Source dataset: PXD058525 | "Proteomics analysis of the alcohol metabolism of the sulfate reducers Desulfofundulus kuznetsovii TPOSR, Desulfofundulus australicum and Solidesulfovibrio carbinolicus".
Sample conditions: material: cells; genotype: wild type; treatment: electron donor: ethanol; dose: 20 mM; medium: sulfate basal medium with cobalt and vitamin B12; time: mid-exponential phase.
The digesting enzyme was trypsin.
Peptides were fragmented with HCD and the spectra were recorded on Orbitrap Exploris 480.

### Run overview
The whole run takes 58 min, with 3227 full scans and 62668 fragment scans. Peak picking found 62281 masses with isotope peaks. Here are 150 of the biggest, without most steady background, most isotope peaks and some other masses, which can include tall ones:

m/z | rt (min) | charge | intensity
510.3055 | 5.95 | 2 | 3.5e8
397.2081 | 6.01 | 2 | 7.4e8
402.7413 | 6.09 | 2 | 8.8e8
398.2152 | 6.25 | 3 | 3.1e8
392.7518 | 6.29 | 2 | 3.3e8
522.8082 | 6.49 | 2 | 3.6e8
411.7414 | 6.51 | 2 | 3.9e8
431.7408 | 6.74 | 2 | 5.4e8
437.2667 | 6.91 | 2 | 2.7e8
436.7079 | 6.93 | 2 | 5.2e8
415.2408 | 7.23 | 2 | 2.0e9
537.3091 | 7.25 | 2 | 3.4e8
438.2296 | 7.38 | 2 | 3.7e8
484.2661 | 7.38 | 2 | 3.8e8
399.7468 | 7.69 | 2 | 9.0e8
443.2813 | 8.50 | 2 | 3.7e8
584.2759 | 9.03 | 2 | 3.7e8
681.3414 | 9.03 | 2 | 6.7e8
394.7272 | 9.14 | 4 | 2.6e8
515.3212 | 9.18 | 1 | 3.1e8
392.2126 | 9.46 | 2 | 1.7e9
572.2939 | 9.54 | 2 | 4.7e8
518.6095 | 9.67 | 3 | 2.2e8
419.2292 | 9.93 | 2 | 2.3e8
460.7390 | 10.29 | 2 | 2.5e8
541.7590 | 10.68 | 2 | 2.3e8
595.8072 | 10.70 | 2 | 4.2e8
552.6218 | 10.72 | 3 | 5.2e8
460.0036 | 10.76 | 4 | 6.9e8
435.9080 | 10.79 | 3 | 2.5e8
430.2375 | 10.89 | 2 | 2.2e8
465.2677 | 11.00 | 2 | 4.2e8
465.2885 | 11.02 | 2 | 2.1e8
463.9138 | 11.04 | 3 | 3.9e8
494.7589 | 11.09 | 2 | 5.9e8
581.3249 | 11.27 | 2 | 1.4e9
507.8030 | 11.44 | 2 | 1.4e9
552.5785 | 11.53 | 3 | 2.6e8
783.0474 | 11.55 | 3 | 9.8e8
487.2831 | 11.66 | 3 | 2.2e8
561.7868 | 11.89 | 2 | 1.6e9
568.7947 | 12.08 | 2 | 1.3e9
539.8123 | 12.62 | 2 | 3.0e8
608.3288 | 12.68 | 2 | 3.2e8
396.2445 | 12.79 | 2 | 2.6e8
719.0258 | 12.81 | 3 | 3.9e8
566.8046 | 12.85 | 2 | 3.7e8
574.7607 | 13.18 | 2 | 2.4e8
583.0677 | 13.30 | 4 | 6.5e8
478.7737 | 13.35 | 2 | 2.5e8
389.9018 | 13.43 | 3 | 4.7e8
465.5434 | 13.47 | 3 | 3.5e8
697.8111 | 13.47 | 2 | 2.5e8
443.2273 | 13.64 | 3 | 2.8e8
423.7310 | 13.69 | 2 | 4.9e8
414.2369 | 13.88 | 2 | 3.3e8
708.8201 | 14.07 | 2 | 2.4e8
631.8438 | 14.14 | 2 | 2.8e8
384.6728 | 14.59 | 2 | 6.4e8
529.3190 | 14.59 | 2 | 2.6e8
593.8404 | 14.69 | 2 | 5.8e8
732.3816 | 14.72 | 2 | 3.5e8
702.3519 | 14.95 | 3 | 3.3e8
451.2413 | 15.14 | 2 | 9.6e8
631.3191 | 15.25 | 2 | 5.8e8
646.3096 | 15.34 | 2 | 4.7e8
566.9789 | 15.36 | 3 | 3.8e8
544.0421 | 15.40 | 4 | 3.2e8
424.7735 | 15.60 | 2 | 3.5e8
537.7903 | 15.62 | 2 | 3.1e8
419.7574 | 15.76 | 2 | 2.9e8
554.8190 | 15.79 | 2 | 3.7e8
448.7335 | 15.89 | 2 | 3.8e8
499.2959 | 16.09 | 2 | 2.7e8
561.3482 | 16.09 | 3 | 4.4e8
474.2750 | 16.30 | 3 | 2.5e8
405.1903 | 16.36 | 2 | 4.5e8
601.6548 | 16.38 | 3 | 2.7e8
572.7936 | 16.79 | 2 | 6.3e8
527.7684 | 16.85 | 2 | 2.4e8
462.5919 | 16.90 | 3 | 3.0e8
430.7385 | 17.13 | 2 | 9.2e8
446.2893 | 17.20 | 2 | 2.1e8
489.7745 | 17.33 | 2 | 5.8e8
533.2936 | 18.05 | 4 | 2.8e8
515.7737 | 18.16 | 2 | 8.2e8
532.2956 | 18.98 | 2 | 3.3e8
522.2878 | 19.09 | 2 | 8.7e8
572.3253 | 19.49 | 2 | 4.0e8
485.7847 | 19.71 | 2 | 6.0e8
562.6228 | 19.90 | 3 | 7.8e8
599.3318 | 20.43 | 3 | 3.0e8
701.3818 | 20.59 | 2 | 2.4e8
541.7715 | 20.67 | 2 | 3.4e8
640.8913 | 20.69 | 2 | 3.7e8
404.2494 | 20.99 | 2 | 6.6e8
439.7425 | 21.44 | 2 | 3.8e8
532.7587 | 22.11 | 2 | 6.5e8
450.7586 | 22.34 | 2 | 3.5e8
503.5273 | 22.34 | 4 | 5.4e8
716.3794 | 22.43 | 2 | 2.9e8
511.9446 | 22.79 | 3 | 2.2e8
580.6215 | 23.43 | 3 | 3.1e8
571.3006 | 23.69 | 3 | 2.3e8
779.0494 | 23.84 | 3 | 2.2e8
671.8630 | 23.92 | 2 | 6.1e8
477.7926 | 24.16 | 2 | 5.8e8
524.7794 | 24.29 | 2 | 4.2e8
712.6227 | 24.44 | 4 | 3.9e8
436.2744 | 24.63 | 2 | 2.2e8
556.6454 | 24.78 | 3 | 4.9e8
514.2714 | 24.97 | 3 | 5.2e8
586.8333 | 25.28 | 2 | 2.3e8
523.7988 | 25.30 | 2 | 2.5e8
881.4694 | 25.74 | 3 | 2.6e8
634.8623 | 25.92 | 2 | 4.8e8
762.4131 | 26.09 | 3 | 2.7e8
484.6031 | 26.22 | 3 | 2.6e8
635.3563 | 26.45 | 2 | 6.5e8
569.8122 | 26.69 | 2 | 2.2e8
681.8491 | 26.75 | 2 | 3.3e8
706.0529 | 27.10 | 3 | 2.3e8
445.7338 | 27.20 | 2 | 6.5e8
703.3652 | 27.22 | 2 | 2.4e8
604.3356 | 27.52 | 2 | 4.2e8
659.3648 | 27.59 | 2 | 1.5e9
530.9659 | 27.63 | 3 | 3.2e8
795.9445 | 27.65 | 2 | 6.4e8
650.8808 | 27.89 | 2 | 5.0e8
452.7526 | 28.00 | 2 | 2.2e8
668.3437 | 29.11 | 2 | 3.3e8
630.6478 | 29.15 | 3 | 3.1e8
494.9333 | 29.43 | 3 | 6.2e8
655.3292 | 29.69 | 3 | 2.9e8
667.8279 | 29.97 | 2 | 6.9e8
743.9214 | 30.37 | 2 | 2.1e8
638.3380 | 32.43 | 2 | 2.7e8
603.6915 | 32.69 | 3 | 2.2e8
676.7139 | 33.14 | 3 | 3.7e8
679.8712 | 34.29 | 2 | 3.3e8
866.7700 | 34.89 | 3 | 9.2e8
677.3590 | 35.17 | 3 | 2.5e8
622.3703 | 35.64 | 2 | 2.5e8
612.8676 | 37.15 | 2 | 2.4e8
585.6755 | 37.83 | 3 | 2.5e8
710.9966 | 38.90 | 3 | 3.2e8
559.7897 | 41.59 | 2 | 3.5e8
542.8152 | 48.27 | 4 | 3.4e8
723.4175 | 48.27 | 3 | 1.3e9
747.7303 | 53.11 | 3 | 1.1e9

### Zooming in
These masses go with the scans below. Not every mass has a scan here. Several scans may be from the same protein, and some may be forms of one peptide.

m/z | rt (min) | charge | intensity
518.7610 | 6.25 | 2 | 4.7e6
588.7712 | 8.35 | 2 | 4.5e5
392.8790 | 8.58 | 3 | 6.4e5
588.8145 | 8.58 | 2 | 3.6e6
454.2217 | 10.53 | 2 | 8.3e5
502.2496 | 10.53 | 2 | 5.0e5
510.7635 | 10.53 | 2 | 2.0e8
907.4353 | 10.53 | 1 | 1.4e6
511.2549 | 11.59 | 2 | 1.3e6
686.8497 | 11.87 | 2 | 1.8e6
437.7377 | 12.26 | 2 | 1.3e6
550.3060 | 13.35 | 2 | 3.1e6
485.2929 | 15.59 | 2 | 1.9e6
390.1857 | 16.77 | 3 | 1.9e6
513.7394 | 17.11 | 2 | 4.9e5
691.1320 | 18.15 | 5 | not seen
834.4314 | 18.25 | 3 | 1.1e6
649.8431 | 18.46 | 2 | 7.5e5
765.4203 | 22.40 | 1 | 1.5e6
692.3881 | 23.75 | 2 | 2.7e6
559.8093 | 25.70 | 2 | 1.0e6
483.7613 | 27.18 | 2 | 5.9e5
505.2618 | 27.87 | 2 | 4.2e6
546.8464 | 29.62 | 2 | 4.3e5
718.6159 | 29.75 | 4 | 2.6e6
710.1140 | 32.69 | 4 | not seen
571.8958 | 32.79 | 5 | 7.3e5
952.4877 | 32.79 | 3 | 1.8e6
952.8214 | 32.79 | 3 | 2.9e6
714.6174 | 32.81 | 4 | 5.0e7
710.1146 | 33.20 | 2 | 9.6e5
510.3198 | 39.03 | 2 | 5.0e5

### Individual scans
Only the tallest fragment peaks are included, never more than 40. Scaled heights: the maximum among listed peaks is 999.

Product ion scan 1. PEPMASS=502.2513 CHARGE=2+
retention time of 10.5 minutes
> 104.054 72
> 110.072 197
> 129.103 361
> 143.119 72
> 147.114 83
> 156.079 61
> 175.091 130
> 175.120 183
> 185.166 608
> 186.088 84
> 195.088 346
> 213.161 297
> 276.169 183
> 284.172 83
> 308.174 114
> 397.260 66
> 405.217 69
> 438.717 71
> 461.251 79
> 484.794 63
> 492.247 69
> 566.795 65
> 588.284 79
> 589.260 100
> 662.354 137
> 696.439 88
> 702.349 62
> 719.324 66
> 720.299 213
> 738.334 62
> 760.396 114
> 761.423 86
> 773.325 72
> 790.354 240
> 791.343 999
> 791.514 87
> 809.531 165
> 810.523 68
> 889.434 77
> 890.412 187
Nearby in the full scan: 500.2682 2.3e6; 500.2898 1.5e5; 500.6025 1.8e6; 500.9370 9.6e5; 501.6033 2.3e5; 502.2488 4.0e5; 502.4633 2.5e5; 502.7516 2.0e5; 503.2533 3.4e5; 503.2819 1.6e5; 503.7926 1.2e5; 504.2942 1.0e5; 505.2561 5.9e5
ID: IVAMN[Ammonia-loss]SETR [fair]
Protein: Small ribosomal subunit protein bS16 (rpsP, A0A4P6HKZ3, Solidesulfovibrio carbinolicus), if the peptide is right
Identified fragments: [(175.12, "y1"), (276.17, "y2"), (405.22, "y3"), (492.25, "y4"), (589.26, "y5"), (720.30, "y6"), (791.34, "y7"), (890.41, "y8"), (213.16, "b2"), (773.33, "y7-H2O"), (185.17, "a2"), (104.05, "imm(M)")]

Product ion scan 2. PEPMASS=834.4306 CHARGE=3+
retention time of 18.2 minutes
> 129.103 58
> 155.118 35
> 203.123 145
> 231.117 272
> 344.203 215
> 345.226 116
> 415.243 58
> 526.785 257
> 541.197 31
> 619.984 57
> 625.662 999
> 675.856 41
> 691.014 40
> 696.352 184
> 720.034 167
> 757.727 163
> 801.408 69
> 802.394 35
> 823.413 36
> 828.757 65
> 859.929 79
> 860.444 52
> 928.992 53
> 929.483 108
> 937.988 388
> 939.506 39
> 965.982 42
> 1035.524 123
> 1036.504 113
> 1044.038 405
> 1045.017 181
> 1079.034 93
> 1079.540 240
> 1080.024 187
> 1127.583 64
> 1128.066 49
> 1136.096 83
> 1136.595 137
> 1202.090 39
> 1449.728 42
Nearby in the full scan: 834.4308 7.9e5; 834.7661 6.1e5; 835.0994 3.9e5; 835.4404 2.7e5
ID: VMLAPDPSGQRPAEPGGAPGRDLGR [good]
Protein: Ribosomal methyltransferase (C3Y92_08205, A0A4P6HJ50, Solidesulfovibrio carbinolicus)
Identified fragments: [(345.23, "y3"), (526.79, "y11^2"), (937.99, "y19^2"), (1044.04, "y21^2"), (1079.54, "y22^2"), (720.03, "y22^3"), (1136.10, "y23^2"), (757.73, "y23^3"), (801.41, "y24^3"), (231.12, "b2"), (344.20, "b3"), (415.24, "b4"), (1449.73, "b14"), (802.39, "b16^2"), (1079.03, "b22^2"), (1035.52, "y11-NH3"), (928.99, "y19-H2O^2"), (929.48, "y19-NH3^2"), (1127.58, "y23-NH3^2"), (203.12, "a2"), (828.76, "precursor-NH3^3"), (1136.60, "y23^2 13C")]

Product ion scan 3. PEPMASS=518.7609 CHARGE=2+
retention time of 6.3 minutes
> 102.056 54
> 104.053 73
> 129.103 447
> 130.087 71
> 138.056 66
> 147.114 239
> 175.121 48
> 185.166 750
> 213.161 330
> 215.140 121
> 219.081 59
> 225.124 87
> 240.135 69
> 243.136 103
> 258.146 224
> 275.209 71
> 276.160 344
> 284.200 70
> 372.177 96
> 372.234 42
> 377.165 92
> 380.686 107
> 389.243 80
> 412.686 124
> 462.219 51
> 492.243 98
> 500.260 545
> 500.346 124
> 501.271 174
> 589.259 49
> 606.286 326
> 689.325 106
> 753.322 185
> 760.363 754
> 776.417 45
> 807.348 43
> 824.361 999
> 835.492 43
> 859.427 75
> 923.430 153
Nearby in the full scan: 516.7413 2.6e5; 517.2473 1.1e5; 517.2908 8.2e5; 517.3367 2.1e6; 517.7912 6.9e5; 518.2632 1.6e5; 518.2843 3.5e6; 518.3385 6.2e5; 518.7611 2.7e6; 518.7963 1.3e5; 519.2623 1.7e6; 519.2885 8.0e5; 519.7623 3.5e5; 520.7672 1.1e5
ID: IVAM[Oxidation]NSETR [firm]
Protein: Small ribosomal subunit protein bS16 (rpsP, A0A4P6HKZ3, Solidesulfovibrio carbinolicus)
Identified fragments: [(175.12, "y1"), (492.24, "y4"), (606.29, "y5"), (753.32, "y6"), (377.17, "y6^2"), (824.36, "y7"), (412.69, "y7^2"), (923.43, "y8"), (462.22, "y8^2"), (213.16, "b2"), (284.20, "b3"), (589.26, "y5-NH3"), (689.33, "y6-CH4SO"), (760.36, "y7-CH4SO"), (380.69, "y7-CH4SO^2"), (859.43, "y8-CH4SO"), (185.17, "a2"), (219.08, "int. AM[Oxidation]"), (102.06, "imm(E)"), (104.05, "imm(M)")]

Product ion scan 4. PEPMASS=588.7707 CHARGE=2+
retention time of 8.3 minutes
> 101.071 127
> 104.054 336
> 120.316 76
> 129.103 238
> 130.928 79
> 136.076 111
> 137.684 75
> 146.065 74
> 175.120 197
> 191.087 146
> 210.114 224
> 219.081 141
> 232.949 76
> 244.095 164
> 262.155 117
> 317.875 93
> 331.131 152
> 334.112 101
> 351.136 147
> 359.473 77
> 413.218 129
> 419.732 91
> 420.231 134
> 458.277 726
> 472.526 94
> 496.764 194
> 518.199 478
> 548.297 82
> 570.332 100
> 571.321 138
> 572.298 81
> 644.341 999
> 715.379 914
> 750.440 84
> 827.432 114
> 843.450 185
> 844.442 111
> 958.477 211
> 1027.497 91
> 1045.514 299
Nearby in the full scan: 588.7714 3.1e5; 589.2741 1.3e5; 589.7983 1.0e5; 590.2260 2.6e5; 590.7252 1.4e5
ID: MSDQAGEPVSR [firm]
Protein: S9 family peptidase (C3Y92_10725, A0A4P6HRK9, Solidesulfovibrio carbinolicus)
Identified fragments: [(175.12, "y1"), (262.16, "y2"), (458.28, "y4"), (644.34, "y6"), (715.38, "y7"), (843.45, "y8"), (958.48, "y9"), (1045.51, "y10"), (219.08, "b2"), (334.11, "b3"), (413.22, "y8-H2O^2"), (1027.50, "y10-H2O"), (191.09, "a2"), (244.10, "int. DQ"), (331.13, "int. SDQ"), (101.07, "imm(Q)"), (104.05, "imm(M)")]

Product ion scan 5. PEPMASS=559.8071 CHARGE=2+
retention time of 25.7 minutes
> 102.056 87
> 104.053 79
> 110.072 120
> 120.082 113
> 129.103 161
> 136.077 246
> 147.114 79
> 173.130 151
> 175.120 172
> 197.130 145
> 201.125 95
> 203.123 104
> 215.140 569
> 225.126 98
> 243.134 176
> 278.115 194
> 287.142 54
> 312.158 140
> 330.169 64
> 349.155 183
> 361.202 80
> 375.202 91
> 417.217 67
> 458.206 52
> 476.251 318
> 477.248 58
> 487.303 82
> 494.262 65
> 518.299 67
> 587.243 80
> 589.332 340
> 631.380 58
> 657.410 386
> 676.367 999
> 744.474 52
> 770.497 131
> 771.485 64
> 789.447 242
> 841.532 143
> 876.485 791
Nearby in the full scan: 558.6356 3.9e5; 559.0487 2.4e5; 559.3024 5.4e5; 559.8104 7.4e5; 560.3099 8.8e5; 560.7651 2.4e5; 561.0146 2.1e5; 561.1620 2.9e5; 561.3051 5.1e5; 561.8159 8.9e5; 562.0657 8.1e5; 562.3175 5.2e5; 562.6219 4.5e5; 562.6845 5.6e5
ID: ELSLSLTAER [good]
Protein: Ribosomal methyltransferase (C3Y92_08205, A0A4P6HJ50, Solidesulfovibrio carbinolicus)
Identified fragments: [(175.12, "y1"), (375.20, "y3"), (476.25, "y4"), (589.33, "y5"), (676.37, "y6"), (789.45, "y7"), (876.49, "y8"), (243.13, "b2"), (330.17, "b3"), (225.13, "b2-H2O"), (312.16, "b3-H2O"), (102.06, "a1"), (215.14, "a2"), (173.13, "int. LS-CO"), (201.13, "int. LS")]

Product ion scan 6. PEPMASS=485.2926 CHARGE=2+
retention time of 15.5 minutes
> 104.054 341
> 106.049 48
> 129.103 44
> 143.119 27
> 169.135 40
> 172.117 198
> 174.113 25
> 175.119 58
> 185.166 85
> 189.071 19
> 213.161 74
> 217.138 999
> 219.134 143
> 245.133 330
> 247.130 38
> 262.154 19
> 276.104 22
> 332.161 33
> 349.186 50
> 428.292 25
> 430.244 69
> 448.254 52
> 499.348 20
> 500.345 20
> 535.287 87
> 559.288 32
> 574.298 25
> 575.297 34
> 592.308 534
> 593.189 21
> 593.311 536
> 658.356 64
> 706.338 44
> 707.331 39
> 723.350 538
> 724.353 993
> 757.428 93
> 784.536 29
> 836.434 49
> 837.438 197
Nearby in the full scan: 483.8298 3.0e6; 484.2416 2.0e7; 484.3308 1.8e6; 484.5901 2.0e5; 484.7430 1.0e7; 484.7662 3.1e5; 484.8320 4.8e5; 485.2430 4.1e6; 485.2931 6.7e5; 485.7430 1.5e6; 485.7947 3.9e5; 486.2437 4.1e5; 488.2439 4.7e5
ID: VLVVEPGTR [good]
Protein: Ribosomal methyltransferase (C3Y92_08205, A0A4P6HJ50, Solidesulfovibrio carbinolicus)
Identified fragments: [(175.12, "y1"), (430.24, "y4"), (559.29, "y5"), (658.36, "y6"), (757.43, "y7"), (213.16, "b2"), (185.17, "a2")]
Likely also present: MLMGSVSSR, charge 2, m/z 484.24; its peaks: b2 245.13, y2 262.15, y3 349.19, y4 448.25, y5 535.29, y6 592.31, y7 723.35, y8 836.43

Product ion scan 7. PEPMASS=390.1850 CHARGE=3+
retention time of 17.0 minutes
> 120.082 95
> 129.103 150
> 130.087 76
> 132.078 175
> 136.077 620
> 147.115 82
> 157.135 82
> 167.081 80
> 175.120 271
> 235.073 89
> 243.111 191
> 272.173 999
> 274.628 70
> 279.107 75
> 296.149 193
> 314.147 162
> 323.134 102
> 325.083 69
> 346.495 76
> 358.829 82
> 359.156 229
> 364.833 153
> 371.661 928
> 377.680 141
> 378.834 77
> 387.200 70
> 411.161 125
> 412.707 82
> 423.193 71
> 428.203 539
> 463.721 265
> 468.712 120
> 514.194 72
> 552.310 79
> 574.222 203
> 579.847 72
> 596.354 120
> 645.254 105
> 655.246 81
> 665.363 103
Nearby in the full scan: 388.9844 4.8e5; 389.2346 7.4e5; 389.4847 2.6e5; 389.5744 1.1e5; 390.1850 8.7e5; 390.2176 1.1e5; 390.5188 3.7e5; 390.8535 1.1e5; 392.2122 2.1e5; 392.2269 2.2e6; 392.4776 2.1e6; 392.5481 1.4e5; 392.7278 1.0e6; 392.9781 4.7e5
ID: not identified

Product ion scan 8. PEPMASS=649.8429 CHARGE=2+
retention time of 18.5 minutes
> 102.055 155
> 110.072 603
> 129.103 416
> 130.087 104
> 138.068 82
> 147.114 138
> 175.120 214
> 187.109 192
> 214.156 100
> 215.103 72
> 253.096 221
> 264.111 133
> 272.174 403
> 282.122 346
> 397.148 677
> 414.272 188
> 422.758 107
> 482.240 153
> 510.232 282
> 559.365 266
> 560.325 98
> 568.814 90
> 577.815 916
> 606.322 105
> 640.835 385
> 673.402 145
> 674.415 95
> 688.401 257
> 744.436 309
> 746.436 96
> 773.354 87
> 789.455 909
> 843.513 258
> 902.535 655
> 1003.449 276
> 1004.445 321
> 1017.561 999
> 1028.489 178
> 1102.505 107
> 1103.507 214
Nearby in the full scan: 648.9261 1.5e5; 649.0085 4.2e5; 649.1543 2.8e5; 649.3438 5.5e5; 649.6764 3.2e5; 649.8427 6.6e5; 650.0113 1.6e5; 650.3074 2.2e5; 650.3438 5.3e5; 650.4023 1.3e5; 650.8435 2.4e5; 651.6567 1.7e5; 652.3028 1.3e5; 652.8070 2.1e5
ID: SGHDITETGLLR [firm]
Protein: S9 family peptidase (C3Y92_10725, A0A4P6HRK9, Solidesulfovibrio carbinolicus)
Identified fragments: [(175.12, "y1"), (559.37, "y5"), (688.40, "y6"), (789.46, "y7"), (902.54, "y8"), (1017.56, "y9"), (577.82, "y10^2"), (606.32, "y11^2"), (282.12, "b3"), (397.15, "b4"), (510.23, "b5"), (568.81, "y10-H2O^2"), (264.11, "b3-H2O"), (482.24, "a5"), (640.84, "precursor-H2O^2"), (253.10, "int. HD"), (102.06, "imm(E)"), (110.07, "imm(H)")]

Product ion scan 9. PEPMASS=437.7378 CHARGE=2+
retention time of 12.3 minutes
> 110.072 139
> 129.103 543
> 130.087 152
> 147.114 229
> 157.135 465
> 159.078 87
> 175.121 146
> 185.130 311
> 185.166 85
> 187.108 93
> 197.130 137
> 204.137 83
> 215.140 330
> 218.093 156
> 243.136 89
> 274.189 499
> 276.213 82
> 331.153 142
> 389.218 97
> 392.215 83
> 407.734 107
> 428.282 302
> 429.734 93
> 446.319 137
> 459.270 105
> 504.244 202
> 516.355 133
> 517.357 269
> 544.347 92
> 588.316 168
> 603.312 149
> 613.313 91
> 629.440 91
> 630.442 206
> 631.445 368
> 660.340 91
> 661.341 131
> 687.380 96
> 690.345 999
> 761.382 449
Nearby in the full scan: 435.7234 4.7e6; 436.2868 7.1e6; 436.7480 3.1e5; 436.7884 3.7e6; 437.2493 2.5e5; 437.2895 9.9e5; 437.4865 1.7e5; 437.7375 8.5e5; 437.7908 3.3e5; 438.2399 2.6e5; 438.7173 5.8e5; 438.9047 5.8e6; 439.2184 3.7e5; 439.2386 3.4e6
ID: LASVDDVR [firm]
Protein: S9 family peptidase (C3Y92_10725, A0A4P6HRK9, Solidesulfovibrio carbinolicus)
Identified fragments: [(175.12, "y1"), (274.19, "y2"), (389.22, "y3"), (504.24, "y4"), (603.31, "y5"), (690.35, "y6"), (761.38, "y7"), (185.13, "b2"), (157.14, "a2"), (159.08, "int. AS"), (187.11, "int. SV")]

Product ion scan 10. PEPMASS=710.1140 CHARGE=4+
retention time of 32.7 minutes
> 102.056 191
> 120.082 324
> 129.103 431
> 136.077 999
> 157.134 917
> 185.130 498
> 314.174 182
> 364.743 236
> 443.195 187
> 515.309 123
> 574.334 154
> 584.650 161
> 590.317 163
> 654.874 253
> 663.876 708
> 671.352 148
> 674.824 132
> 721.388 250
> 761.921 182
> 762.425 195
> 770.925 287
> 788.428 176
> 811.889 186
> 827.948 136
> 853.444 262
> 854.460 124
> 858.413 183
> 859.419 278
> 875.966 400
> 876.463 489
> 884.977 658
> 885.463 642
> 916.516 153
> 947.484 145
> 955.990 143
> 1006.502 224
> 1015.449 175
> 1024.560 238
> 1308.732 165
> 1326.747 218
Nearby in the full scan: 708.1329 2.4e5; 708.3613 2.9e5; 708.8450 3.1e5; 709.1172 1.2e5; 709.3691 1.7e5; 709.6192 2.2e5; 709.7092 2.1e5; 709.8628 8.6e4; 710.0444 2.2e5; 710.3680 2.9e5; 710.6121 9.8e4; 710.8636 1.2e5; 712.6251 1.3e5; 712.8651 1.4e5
ID: not identified

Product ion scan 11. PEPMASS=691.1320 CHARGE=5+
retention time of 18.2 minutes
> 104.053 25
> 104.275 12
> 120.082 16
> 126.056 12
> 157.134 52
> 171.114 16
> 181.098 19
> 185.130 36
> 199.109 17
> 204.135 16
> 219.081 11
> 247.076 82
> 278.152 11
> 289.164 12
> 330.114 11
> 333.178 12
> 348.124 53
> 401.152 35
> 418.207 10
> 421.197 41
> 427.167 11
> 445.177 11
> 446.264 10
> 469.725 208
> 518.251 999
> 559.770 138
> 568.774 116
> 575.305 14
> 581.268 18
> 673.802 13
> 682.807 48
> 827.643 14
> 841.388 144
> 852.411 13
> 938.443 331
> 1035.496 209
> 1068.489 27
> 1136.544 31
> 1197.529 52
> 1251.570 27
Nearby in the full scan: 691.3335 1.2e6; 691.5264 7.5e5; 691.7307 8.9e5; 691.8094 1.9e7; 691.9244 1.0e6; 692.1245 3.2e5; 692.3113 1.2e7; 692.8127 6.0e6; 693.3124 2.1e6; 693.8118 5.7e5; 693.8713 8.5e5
ID: unassigned
A peptide near this m/z would explain some peaks: MDTPPPYYENR, charge 2, m/z 691.81; its peaks: b2 247.08, y2 289.16, b3 348.12, y3 418.21, b4 445.18, y4 581.27, y6 841.39, y7 938.44, y8 1035.50, y9 1136.54, y10 1251.57

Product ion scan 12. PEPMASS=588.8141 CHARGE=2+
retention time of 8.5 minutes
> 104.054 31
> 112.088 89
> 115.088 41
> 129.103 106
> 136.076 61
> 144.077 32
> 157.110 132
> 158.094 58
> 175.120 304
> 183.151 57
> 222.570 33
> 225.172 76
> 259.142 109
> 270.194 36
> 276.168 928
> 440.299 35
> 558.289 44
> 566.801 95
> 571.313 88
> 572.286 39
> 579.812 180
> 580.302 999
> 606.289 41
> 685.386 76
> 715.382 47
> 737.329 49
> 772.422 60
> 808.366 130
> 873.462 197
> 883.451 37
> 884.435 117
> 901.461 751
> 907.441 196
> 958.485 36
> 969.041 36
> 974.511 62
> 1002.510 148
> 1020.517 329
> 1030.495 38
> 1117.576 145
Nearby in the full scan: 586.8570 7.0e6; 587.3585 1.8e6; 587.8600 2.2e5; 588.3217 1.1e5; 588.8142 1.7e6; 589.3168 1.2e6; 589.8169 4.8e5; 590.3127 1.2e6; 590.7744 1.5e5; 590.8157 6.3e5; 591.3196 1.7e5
ID: RIVAMNSETR [firm]
Protein: Small ribosomal subunit protein bS16 (rpsP, A0A4P6HKZ3, Solidesulfovibrio carbinolicus)
Identified fragments: [(175.12, "y1"), (276.17, "y2"), (606.29, "y5"), (737.33, "y6"), (808.37, "y7"), (907.44, "y8"), (1020.52, "y9"), (270.19, "b2"), (440.30, "b4"), (685.39, "b6"), (772.42, "b7"), (901.46, "b8"), (1002.51, "b9"), (157.11, "y1-H2O"), (158.09, "y1-NH3"), (259.14, "y2-NH3"), (883.45, "b8-H2O"), (884.44, "b8-NH3"), (873.46, "a8"), (974.51, "a9"), (579.81, "precursor-H2O^2"), (580.30, "precursor-NH3^2"), (104.05, "imm(M)"), (112.09, "imm(R-NH3)")]

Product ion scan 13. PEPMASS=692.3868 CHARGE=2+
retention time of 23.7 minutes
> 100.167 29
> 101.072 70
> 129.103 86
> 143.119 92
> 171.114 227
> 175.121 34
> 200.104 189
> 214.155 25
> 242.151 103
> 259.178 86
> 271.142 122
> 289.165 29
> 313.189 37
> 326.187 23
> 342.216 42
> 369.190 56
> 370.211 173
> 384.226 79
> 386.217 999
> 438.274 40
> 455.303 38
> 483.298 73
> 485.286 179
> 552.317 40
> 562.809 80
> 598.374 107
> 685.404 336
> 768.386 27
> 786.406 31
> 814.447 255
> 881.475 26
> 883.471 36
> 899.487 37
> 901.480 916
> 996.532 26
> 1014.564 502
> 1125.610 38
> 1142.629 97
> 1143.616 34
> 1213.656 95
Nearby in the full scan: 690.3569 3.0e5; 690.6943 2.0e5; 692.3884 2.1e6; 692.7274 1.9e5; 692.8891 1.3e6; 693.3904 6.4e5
ID: VAAQLSESLVPGGR [firm]
Protein: Ribosomal methyltransferase (C3Y92_08205, A0A4P6HJ50, Solidesulfovibrio carbinolicus)
Identified fragments: [(175.12, "y1"), (289.17, "y3"), (386.22, "y4"), (485.29, "y5"), (598.37, "y6"), (685.40, "y7"), (814.45, "y8"), (901.48, "y9"), (1014.56, "y10"), (1142.63, "y11"), (1213.66, "y12"), (171.11, "b2"), (242.15, "b3"), (370.21, "b4"), (483.30, "b5"), (786.41, "b8"), (899.49, "b9"), (369.19, "y4-NH3"), (883.47, "y9-H2O"), (562.81, "y11-H2O^2"), (552.32, "b6-H2O"), (881.48, "b9-H2O"), (143.12, "a2"), (214.16, "a3"), (342.22, "a4"), (455.30, "a5"), (200.10, "int. AQ"), (271.14, "int. AAQ"), (313.19, "int. AQL"), (384.23, "int. AAQL"), (101.07, "imm(Q)")]

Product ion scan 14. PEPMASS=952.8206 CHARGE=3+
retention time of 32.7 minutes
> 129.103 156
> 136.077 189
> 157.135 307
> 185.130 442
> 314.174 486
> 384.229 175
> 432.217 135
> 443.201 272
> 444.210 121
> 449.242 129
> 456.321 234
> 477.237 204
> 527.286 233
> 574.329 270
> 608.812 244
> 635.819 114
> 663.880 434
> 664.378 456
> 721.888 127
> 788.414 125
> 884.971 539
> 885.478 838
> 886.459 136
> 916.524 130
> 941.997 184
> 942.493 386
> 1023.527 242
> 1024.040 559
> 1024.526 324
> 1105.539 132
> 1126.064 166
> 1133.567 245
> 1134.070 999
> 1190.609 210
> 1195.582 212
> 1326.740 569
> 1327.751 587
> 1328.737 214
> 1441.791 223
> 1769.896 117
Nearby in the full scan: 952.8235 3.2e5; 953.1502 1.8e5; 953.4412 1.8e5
ID: ALEYLGYYNPMVDPAEIKVDGDKVR with an M+1 precursor [good]; or ALEYLGYYN[Deamidated]PMVDPAEIKVDGDKVR [speculative]
Either deamidation, or the instrument picked a heavier isotope.
Protein: Small ribosomal subunit protein bS16 (rpsP, A0A4P6HKZ3, Solidesulfovibrio carbinolicus)
Identified fragments (first sequence): [(574.33, "y5"), (788.41, "y7"), (916.52, "y8"), (1326.74, "y12"), (663.88, "y12^2"), (1441.79, "y13"), (884.97, "y16^2"), (942.00, "y17^2"), (1023.53, "y18^2"), (1133.57, "y20^2"), (185.13, "b2"), (314.17, "b3"), (477.24, "b4"), (157.14, "a2"), (449.24, "a4"), (443.20, "int. PMVD"), (136.08, "imm(Y)"), (664.38, "y12^2 13C"), (885.48, "y16^2 13C"), (942.49, "y17^2 13C"), (1134.07, "y20^2 13C"), (1327.75, "y12 13C")]

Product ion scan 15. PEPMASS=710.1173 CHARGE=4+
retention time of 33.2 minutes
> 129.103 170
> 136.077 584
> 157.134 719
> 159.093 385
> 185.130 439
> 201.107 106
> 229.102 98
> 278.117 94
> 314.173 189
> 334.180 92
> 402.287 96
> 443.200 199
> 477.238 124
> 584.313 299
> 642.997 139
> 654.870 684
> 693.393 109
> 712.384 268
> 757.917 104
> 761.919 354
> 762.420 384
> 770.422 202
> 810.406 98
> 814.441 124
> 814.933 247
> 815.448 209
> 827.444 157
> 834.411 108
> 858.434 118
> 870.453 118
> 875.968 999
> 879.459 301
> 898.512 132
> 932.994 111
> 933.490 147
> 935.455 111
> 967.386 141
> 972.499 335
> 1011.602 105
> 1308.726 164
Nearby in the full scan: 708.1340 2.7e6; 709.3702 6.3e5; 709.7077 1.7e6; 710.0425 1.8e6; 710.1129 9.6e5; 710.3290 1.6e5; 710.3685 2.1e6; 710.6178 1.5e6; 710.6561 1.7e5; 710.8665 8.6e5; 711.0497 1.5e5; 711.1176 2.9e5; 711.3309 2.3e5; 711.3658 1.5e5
ID: ALEYLGYYNPMVDPAEIKVD[Dehydrated]GDKVR [tentative]; or ALEYLGYYNPMVDPAEIKVDGD[Dehydrated]KVR [tentative]
The fragments leave the site open.
Protein: Small ribosomal subunit protein bS16 (rpsP, A0A4P6HKZ3, Solidesulfovibrio carbinolicus)
Identified fragments (first sequence): [(402.29, "y3"), (770.42, "y7"), (898.51, "y8"), (1011.60, "y9"), (1308.73, "y12"), (654.87, "y12^2"), (712.38, "y13^2"), (761.92, "y14^2"), (827.44, "y15^2"), (875.97, "y16^2"), (584.31, "y16^3"), (932.99, "y17^2"), (185.13, "b2"), (314.17, "b3"), (477.24, "b4"), (810.41, "b7"), (157.13, "a2"), (201.11, "int. PM-CO"), (229.10, "int. PM"), (278.12, "int. YN"), (334.18, "int. YLG"), (443.20, "int. PMVD"), (136.08, "imm(Y)"), (762.42, "y14^2 13C"), (933.49, "y17^2 13C")]

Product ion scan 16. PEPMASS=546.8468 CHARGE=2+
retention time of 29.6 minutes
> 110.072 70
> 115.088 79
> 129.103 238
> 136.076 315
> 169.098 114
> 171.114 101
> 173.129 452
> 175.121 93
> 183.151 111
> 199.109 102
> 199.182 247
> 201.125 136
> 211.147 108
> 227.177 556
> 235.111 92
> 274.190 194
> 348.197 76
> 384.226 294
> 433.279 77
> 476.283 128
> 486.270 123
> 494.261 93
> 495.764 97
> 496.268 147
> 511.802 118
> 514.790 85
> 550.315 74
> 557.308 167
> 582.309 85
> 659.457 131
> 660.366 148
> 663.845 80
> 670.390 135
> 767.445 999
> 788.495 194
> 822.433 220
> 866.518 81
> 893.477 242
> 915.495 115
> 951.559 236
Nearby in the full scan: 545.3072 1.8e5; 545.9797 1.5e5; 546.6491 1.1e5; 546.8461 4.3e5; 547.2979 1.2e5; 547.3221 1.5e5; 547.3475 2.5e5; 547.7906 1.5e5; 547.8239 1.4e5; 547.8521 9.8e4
ID: LLVPLAPDVR [firm]
Protein: Ribosomal methyltransferase (C3Y92_08205, A0A4P6HJ50, Solidesulfovibrio carbinolicus)
Identified fragments: [(175.12, "y1"), (274.19, "y2"), (486.27, "y4"), (557.31, "y5"), (670.39, "y6"), (767.45, "y7"), (384.23, "y7^2"), (866.52, "y8"), (227.18, "b2"), (199.18, "a2"), (169.10, "int. AP"), (183.15, "int. PL-CO"), (211.15, "int. PL"), (494.26, "int. PLAPD")]

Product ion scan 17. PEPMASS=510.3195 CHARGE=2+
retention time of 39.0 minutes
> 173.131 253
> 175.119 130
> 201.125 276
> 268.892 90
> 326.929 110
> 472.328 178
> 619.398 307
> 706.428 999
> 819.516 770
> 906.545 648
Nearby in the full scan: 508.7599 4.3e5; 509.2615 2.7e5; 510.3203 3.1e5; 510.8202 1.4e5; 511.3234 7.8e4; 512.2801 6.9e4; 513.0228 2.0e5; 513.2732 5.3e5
ID: LSLSFLLAR [firm]
Protein: Ribosomal methyltransferase (C3Y92_08205, A0A4P6HJ50, Solidesulfovibrio carbinolicus)
Identified fragments: [(175.12, "y1"), (472.33, "y4"), (619.40, "y5"), (706.43, "y6"), (819.52, "y7"), (906.55, "y8"), (201.13, "b2"), (173.13, "a2")]

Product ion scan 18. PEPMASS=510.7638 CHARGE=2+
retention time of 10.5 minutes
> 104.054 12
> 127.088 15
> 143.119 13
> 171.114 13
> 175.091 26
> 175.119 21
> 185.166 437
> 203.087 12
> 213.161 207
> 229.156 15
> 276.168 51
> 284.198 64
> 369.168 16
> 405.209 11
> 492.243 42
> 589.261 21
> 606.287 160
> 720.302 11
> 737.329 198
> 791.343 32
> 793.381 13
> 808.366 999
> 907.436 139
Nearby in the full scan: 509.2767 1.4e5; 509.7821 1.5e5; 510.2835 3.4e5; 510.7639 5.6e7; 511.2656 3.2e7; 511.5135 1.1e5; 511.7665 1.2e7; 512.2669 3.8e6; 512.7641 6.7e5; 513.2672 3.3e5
Against scan 3, this peptide measures about 15.99 Da lighter. The peaks in common include scan 3's b2, b3, y1, y4 and y5. Shifted by that mass, divided by the ion's charge: that scan's y6 to 737.33, y6^2 to 369.17, y7 to 808.37, y8 to 907.44.
ID: IVAMNSETR [firm]
Protein: Small ribosomal subunit protein bS16 (rpsP, A0A4P6HKZ3, Solidesulfovibrio carbinolicus)
Identified fragments: [(175.12, "y1"), (276.17, "y2"), (405.21, "y3"), (492.24, "y4"), (606.29, "y5"), (737.33, "y6"), (369.17, "y6^2"), (808.37, "y7"), (907.44, "y8"), (213.16, "b2"), (284.20, "b3"), (589.26, "y5-NH3"), (720.30, "y6-NH3"), (791.34, "y7-NH3"), (185.17, "a2"), (143.12, "int. VA-CO"), (171.11, "int. VA"), (175.09, "int. AM-CO"), (203.09, "int. AM"), (104.05, "imm(M)")]

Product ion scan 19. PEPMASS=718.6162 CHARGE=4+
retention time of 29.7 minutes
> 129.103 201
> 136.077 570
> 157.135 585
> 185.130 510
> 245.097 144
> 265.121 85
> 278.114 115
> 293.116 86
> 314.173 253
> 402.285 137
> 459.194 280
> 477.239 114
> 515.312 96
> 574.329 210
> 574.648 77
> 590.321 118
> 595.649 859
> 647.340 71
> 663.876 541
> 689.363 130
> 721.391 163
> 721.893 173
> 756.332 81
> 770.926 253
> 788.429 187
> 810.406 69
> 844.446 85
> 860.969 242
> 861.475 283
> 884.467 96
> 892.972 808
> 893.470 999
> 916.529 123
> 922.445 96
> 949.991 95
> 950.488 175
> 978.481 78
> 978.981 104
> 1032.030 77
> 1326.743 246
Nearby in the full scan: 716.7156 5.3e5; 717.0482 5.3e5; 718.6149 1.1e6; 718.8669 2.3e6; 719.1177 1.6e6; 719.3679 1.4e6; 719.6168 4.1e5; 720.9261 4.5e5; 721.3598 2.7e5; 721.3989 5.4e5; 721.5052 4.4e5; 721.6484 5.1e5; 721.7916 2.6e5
ID: ALEYLGYYNPM[Oxidation]VDPAEIKVDGDKVR [firm]
Protein: Small ribosomal subunit protein bS16 (rpsP, A0A4P6HKZ3, Solidesulfovibrio carbinolicus)
Identified fragments: [(402.29, "y3"), (574.33, "y5"), (689.36, "y6"), (788.43, "y7"), (916.53, "y8"), (515.31, "y9^2"), (1326.74, "y12"), (663.88, "y12^2"), (721.39, "y13^2"), (770.93, "y14^2"), (844.45, "y15^2"), (892.97, "y16^2"), (595.65, "y16^3"), (949.99, "y17^2"), (185.13, "b2"), (314.17, "b3"), (477.24, "b4"), (590.32, "b5"), (647.34, "b6"), (810.41, "b7"), (860.97, "y16-CH4SO^2"), (884.47, "y16-NH3^2"), (157.14, "a2"), (245.10, "int. PM[Oxidation]"), (265.12, "int. EY-CO"), (278.11, "int. YN"), (293.12, "int. EY"), (459.19, "int. PM[Oxidation]VD"), (136.08, "imm(Y)"), (721.89, "y13^2 13C"), (861.48, "y16-CH4SO^2 13C"), (893.47, "y16^2 13C"), (950.49, "y17^2 13C")]

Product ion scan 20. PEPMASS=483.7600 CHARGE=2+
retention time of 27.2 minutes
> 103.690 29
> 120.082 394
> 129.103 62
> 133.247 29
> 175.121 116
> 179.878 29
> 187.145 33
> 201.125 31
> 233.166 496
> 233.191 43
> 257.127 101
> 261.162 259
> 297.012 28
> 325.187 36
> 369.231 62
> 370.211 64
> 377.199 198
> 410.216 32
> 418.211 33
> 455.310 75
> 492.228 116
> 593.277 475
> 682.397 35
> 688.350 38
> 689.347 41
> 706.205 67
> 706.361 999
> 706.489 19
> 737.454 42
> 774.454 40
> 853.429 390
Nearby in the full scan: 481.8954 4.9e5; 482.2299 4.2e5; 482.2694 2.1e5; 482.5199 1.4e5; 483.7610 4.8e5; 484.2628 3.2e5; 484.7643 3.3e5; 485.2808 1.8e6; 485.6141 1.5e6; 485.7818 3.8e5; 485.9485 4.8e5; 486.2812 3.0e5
ID: IFLTDMAR [firm]
Protein: S9 family peptidase (C3Y92_10725, A0A4P6HRK9, Solidesulfovibrio carbinolicus)
Identified fragments: [(175.12, "y1"), (377.20, "y3"), (492.23, "y4"), (593.28, "y5"), (706.36, "y6"), (853.43, "y7"), (261.16, "b2"), (688.35, "y6-H2O"), (418.21, "y7-H2O^2"), (233.17, "a2"), (120.08, "imm(F)")]

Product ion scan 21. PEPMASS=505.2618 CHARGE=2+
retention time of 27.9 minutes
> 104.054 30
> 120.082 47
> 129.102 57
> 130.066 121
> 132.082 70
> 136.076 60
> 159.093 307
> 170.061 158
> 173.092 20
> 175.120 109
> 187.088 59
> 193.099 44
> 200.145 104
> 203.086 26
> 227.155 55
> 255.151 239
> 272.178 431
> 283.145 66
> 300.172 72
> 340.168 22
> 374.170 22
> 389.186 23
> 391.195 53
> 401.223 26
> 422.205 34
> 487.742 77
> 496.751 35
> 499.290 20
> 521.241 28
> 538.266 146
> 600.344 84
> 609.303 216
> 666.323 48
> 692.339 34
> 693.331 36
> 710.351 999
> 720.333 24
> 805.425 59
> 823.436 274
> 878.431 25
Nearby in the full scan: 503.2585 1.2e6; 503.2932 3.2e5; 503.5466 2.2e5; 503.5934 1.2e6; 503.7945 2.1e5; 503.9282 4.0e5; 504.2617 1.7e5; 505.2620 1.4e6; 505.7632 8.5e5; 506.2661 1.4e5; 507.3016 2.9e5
ID: WLTAFSER [firm]
Protein: Ribosomal methyltransferase (C3Y92_08205, A0A4P6HJ50, Solidesulfovibrio carbinolicus)
Identified fragments: [(175.12, "y1"), (391.20, "y3"), (538.27, "y4"), (609.30, "y5"), (710.35, "y6"), (823.44, "y7"), (300.17, "b2"), (401.22, "b3"), (374.17, "y3-NH3"), (521.24, "y4-NH3"), (692.34, "y6-H2O"), (693.33, "y6-NH3"), (805.43, "y7-H2O"), (272.18, "a2"), (496.75, "precursor-NH3^2"), (173.09, "int. TA"), (120.08, "imm(F)"), (159.09, "imm(W)")]

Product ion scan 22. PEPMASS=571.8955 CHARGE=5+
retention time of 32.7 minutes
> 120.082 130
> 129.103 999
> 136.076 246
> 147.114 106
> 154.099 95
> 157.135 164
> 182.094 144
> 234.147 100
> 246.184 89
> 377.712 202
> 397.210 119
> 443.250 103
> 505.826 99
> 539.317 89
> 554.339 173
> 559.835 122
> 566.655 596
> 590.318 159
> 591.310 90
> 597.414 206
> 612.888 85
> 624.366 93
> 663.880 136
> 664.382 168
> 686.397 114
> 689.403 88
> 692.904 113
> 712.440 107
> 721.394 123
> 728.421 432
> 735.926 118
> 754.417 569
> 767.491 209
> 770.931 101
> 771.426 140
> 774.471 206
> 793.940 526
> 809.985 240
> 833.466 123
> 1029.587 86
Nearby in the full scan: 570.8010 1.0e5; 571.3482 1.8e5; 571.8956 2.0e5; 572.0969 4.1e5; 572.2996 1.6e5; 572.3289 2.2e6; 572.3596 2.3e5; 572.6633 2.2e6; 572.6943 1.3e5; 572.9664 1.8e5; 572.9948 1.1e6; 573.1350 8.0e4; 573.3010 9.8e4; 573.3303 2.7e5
Compared with scan 19, this peptide measures about 15.99 Da lighter. Shared peaks include scan 19's b5, y12^2, y13^2 and y14^2.
ID: ALEYLGYYNPMVDPAEIKVDGDKVR [tentative]
Protein: Small ribosomal subunit protein bS16 (rpsP, A0A4P6HKZ3, Solidesulfovibrio carbinolicus), if the peptide is right
Identified fragments: [(663.88, "y12^2"), (721.39, "y13^2"), (770.93, "y14^2"), (590.32, "b5"), (157.14, "a2"), (136.08, "imm(Y)"), (664.38, "y12^2 13C"), (771.43, "y14^2 13C")]
Likely also present: KMALELFKPFIYSK, charge 3, m/z 572.33; its peaks: y1 147.11, y2 234.15, y3 397.21, b6 686.40, y6 754.42, b7 833.47, y8 1029.59

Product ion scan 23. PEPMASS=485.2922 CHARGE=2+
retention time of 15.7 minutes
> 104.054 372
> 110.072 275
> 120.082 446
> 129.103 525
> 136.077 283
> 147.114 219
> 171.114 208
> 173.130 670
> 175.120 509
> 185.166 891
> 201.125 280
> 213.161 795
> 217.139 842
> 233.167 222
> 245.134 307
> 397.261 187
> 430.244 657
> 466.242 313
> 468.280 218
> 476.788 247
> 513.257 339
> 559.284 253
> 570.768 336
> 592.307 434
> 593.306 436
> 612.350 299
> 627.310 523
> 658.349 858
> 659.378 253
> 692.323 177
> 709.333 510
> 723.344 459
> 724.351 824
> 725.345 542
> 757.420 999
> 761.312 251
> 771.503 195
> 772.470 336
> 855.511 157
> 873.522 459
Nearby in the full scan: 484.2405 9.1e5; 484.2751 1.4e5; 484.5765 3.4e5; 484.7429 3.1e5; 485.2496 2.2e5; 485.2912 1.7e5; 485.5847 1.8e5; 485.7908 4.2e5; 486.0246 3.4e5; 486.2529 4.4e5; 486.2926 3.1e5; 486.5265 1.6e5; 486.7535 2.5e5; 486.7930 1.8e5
Same precursor as scan 6 and at about the same time. Shared peaks include scan 6's b2, y1, y4, y5, y6 and y7.
ID: VLVVEPGTR [firm]
Protein: Ribosomal methyltransferase (C3Y92_08205, A0A4P6HJ50, Solidesulfovibrio carbinolicus)
Identified fragments: [(175.12, "y1"), (430.24, "y4"), (559.28, "y5"), (658.35, "y6"), (757.42, "y7"), (213.16, "b2"), (185.17, "a2")]

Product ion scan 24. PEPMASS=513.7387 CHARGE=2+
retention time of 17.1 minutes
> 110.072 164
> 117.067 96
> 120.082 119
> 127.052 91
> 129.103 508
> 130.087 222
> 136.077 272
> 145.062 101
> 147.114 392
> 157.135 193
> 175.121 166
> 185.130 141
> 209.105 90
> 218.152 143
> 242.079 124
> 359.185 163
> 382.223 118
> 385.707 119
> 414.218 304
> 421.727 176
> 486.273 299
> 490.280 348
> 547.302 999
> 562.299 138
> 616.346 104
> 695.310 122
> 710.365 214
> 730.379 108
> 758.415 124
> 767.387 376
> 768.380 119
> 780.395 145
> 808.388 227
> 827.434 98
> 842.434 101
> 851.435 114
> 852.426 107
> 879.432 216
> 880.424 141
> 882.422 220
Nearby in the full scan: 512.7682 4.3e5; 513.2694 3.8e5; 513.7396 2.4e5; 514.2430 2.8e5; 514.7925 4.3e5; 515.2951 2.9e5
ID: GSDGYGPAFR [firm]
Protein: S9 family peptidase (C3Y92_10725, A0A4P6HRK9, Solidesulfovibrio carbinolicus)
Identified fragments: [(175.12, "y1"), (490.28, "y4"), (547.30, "y5"), (710.37, "y6"), (767.39, "y7"), (882.42, "y8"), (145.06, "b2"), (127.05, "b2-H2O"), (242.08, "b3-H2O"), (117.07, "a2"), (120.08, "imm(F)"), (136.08, "imm(Y)")]

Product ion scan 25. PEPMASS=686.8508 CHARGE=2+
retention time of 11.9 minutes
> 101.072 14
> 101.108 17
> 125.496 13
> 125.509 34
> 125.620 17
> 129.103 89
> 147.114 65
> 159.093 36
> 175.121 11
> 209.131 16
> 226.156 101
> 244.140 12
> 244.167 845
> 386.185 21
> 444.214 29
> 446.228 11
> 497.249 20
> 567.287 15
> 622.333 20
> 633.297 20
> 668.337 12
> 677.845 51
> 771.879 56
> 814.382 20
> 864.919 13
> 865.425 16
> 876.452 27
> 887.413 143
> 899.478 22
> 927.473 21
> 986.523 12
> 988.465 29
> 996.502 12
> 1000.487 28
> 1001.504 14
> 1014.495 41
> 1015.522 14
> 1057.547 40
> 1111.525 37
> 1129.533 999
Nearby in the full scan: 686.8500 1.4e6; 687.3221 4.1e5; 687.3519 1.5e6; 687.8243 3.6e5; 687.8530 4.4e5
ID: EGGPRPGYLSDPK [firm]
Protein: Ribosomal methyltransferase (C3Y92_08205, A0A4P6HJ50, Solidesulfovibrio carbinolicus)
Identified fragments: [(147.11, "y1"), (244.17, "y2"), (446.23, "y4"), (876.45, "y8"), (622.33, "y12^2"), (497.25, "b5"), (814.38, "b8"), (927.47, "b9"), (1129.53, "b11"), (129.10, "y1-H2O"), (226.16, "y2-H2O"), (1015.52, "y9-NH3"), (996.50, "b10-H2O"), (1111.53, "b11-H2O"), (899.48, "a9"), (677.85, "precursor-H2O^2"), (101.11, "imm(K)")]

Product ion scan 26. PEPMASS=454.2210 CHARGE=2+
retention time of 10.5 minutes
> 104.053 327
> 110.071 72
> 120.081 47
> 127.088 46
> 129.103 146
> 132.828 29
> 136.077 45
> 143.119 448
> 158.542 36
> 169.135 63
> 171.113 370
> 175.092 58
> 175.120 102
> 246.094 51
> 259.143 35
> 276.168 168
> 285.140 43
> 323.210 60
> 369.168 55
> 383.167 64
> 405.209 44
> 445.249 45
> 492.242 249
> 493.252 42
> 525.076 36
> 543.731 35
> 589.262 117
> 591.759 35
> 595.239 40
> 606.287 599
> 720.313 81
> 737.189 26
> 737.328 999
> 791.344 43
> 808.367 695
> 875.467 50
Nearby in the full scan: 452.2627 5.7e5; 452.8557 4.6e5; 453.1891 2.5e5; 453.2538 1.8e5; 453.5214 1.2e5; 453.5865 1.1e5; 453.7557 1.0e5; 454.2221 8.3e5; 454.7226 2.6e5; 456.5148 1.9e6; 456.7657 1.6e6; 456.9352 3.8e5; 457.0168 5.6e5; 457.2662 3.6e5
Compared with scan 18, the neutral mass is about 113.09 Da lighter. The two peak together, so the shorter may have broken off the longer in the ion source. Shared peaks include scan 18's y1, y2, y3, y4, y5, y6, y6^2 and y7. Moved by the same mass: that scan's b3 to 171.11 (b2 here).
ID: VAMNSETR [firm]
Protein: Small ribosomal subunit protein bS16 (rpsP, A0A4P6HKZ3, Solidesulfovibrio carbinolicus)
Identified fragments: [(175.12, "y1"), (276.17, "y2"), (405.21, "y3"), (492.24, "y4"), (606.29, "y5"), (737.33, "y6"), (369.17, "y6^2"), (808.37, "y7"), (171.11, "b2"), (259.14, "y2-NH3"), (589.26, "y5-NH3"), (791.34, "y7-NH3"), (143.12, "a2"), (246.09, "int. MN"), (104.05, "imm(M)")]

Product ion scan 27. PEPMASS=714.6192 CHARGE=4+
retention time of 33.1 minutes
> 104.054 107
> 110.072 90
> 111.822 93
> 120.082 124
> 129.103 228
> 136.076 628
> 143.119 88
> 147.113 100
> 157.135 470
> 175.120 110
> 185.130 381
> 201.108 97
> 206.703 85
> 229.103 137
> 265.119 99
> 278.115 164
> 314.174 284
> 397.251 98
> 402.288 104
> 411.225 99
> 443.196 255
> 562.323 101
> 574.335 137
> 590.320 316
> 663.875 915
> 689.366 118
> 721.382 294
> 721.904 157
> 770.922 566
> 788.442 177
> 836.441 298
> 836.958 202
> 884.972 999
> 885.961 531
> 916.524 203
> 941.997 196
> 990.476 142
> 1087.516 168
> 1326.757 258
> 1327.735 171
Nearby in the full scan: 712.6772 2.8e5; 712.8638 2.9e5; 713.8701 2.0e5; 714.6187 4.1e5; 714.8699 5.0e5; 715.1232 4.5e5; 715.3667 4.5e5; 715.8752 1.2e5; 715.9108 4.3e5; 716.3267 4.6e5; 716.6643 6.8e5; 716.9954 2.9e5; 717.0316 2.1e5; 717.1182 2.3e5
Against scan 19, the neutral mass is about 15.99 Da lighter. Recurring here: scan 19's y5, y6, y7, y8, y12, y12^2, y13^2 and y14^2. Moved by the same mass, divided by the ion's charge: that scan's y15^2 to 836.44, y16^2 to 884.97, y17^2 to 942.00.
ID: ALEYLGYYNPMVDPAEIKVDGDKVR [firm]
Protein: Small ribosomal subunit protein bS16 (rpsP, A0A4P6HKZ3, Solidesulfovibrio carbinolicus)
Identified fragments: [(175.12, "y1"), (402.29, "y3"), (574.34, "y5"), (689.37, "y6"), (788.44, "y7"), (916.52, "y8"), (1326.76, "y12"), (663.88, "y12^2"), (721.38, "y13^2"), (770.92, "y14^2"), (836.44, "y15^2"), (884.97, "y16^2"), (942.00, "y17^2"), (185.13, "b2"), (314.17, "b3"), (590.32, "b5"), (1087.52, "b9"), (157.14, "a2"), (201.11, "int. PM-CO"), (229.10, "int. PM"), (278.12, "int. YN"), (411.23, "int. PAEI"), (443.20, "int. PMVD"), (104.05, "imm(M)"), (136.08, "imm(Y)")]

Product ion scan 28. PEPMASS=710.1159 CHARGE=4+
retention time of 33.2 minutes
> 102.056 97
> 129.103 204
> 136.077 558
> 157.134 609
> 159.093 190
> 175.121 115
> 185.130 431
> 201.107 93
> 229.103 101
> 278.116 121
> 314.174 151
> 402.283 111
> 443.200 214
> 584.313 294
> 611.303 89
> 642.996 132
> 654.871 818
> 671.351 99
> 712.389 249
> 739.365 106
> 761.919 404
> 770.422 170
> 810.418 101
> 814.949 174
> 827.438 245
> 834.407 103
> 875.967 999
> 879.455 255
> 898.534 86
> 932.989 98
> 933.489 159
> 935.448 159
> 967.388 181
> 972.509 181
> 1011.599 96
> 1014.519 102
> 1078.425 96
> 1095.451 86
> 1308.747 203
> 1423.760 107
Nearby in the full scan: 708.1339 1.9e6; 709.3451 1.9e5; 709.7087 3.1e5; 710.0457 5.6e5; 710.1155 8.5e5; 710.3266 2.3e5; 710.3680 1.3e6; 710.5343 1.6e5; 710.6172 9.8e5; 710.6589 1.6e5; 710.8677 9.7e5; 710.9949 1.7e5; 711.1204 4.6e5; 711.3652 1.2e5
ID: ALEYLGYYNPMVDPAEIKVD[Dehydrated]GDKVR [tentative]; or ALEYLGYYNPMVDPAEIKVDGD[Dehydrated]KVR [tentative]
The fragments leave the site open.
Protein: Small ribosomal subunit protein bS16 (rpsP, A0A4P6HKZ3, Solidesulfovibrio carbinolicus)
Identified fragments (first sequence): [(175.12, "y1"), (402.28, "y3"), (671.35, "y6"), (770.42, "y7"), (1011.60, "y9"), (1308.75, "y12"), (654.87, "y12^2"), (1423.76, "y13"), (712.39, "y13^2"), (761.92, "y14^2"), (827.44, "y15^2"), (875.97, "y16^2"), (584.31, "y16^3"), (932.99, "y17^2"), (1014.52, "y18^2"), (185.13, "b2"), (314.17, "b3"), (810.42, "b7"), (157.13, "a2"), (201.11, "int. PM-CO"), (229.10, "int. PM"), (278.12, "int. YN"), (443.20, "int. PMVD"), (102.06, "imm(E)"), (136.08, "imm(Y)"), (933.49, "y17^2 13C")]

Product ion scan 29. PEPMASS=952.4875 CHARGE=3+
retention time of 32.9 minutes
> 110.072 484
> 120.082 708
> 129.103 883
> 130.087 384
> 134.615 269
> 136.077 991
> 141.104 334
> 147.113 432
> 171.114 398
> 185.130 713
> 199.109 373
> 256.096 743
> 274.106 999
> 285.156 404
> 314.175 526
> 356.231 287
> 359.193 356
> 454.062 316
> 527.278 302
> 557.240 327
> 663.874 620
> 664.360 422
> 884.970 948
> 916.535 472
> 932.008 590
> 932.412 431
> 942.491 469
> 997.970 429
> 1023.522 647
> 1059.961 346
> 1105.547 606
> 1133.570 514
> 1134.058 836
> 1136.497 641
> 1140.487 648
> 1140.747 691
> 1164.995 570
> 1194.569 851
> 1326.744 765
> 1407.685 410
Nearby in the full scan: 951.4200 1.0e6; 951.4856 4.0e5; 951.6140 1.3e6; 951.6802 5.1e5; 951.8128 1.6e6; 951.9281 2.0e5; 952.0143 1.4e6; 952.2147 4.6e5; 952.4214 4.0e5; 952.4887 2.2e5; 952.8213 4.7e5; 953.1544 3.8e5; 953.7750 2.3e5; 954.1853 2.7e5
The same neutral mass as scan 27, at another charge and at about the same time. Shared peaks include scan 27's b2, b3, y8, y12, y12^2 and y16^2.
ID: ALEYLGYYNPMVDPAEIKVDGDKVR [good]
Protein: Small ribosomal subunit protein bS16 (rpsP, A0A4P6HKZ3, Solidesulfovibrio carbinolicus)
Identified fragments: [(916.54, "y8"), (1326.74, "y12"), (663.87, "y12^2"), (884.97, "y16^2"), (1023.52, "y18^2"), (1133.57, "y20^2"), (185.13, "b2"), (314.18, "b3"), (136.08, "imm(Y)")]

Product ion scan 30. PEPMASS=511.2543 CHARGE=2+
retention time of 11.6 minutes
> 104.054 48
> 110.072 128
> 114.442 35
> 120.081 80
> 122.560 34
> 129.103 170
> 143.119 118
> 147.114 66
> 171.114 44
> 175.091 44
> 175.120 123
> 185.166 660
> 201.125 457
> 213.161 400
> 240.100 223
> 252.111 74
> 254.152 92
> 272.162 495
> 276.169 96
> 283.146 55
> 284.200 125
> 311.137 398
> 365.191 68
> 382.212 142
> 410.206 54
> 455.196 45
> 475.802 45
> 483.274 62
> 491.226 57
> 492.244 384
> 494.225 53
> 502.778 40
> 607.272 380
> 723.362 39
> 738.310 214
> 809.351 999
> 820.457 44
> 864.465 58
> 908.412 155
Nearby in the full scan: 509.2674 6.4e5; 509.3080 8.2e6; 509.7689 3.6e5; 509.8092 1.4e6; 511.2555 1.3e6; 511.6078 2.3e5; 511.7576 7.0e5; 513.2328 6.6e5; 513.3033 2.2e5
Compared with scan 18, this peptide measures about 0.98 Da heavier. Shared peaks include scan 18's b2, b3, y1, y2 and y4. Moved by the same mass: scan 18's y5 to 607.27, y6 to 738.31, y7 to 809.35, y8 to 908.41.
ID: IVAMN[Deamidated]SETR [firm]
Protein: Small ribosomal subunit protein bS16 (rpsP, A0A4P6HKZ3, Solidesulfovibrio carbinolicus)
Identified fragments: [(175.12, "y1"), (276.17, "y2"), (492.24, "y4"), (607.27, "y5"), (738.31, "y6"), (809.35, "y7"), (908.41, "y8"), (213.16, "b2"), (284.20, "b3"), (185.17, "a2"), (143.12, "int. VA-CO"), (171.11, "int. VA"), (104.05, "imm(M)")]

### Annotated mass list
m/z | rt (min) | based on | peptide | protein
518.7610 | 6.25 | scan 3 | IVAM[Oxidation]NSETR | rpsP
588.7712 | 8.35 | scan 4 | MSDQAGEPVSR | S9 family peptidase (A0A4P6HRK9)
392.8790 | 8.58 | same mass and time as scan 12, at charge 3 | RIVAMNSETR | rpsP
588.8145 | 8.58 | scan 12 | RIVAMNSETR | rpsP
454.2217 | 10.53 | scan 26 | VAMNSETR | rpsP
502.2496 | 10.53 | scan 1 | IVAMN[Ammonia-loss]SETR (uncertain) | rpsP, if the peptide is right
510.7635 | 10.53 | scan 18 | IVAMNSETR | rpsP
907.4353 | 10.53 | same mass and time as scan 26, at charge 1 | VAMNSETR | rpsP
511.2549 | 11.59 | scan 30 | IVAMN[Deamidated]SETR | rpsP
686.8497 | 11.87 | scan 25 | EGGPRPGYLSDPK | Ribosomal methyltransferase (A0A4P6HJ50)
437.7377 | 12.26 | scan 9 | LASVDDVR | S9 family peptidase (A0A4P6HRK9)
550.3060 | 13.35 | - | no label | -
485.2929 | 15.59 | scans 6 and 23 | VLVVEPGTR | Ribosomal methyltransferase (A0A4P6HJ50)
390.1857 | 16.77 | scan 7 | no label | -
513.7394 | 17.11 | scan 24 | GSDGYGPAFR | S9 family peptidase (A0A4P6HRK9)
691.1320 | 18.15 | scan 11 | no label | -
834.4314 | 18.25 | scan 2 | VMLAPDPSGQRPAEPGGAPGRDLGR | Ribosomal methyltransferase (A0A4P6HJ50)
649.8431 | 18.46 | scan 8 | SGHDITETGLLR | S9 family peptidase (A0A4P6HRK9)
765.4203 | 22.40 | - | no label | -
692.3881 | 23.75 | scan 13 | VAAQLSESLVPGGR | Ribosomal methyltransferase (A0A4P6HJ50)
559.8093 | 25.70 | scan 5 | ELSLSLTAER | Ribosomal methyltransferase (A0A4P6HJ50)
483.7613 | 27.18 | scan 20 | IFLTDMAR | S9 family peptidase (A0A4P6HRK9)
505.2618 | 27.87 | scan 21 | WLTAFSER | Ribosomal methyltransferase (A0A4P6HJ50)
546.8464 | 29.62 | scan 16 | LLVPLAPDVR | Ribosomal methyltransferase (A0A4P6HJ50)
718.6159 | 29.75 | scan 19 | ALEYLGYYNPM[Oxidation]VDPAEIKVDGDKVR | rpsP
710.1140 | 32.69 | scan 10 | no label | -
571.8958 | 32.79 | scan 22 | ALEYLGYYNPMVDPAEIKVDGDKVR (uncertain) | rpsP, if the peptide is right
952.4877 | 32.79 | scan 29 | ALEYLGYYNPMVDPAEIKVDGDKVR | rpsP
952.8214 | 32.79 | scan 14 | ALEYLGYYNPMVDPAEIKVDGDKVR with an M+1 precursor | rpsP
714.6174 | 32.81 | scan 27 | ALEYLGYYNPMVDPAEIKVDGDKVR | rpsP
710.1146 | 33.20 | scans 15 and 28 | ALEYLGYYNPMVDPAEIKVD[Dehydrated]GDKVR (site uncertain) | rpsP
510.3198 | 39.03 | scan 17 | LSLSFLLAR | Ribosomal methyltransferase (A0A4P6HJ50)

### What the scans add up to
- Scans 2, 5, 6, 13, 16, 17, 21, 23 and 25: 8 peptides of Ribosomal methyltransferase (C3Y92_08205, A0A4P6HJ50, Solidesulfovibrio carbinolicus). These scans cover residues 17-26, 56-78, 216-238, 291-298, 306-314 and 385-409 of its 481 residues.
- Scans 3, 12, 14, 15, 18, 19, 26, 27, 28, 29 and 30: 4 peptides of Small ribosomal subunit protein bS16 (rpsP, A0A4P6HKZ3, Solidesulfovibrio carbinolicus). These scans cover residues 19-28 and 33-57 of its 79 residues. Scans 1 and 22 may belong here too.
- Scans 4, 8, 9, 20 and 24: 5 peptides of S9 family peptidase (C3Y92_10725, A0A4P6HRK9, Solidesulfovibrio carbinolicus). These scans cover residues 45-52, 67-85, 492-501 and 650-661 of its 692 residues.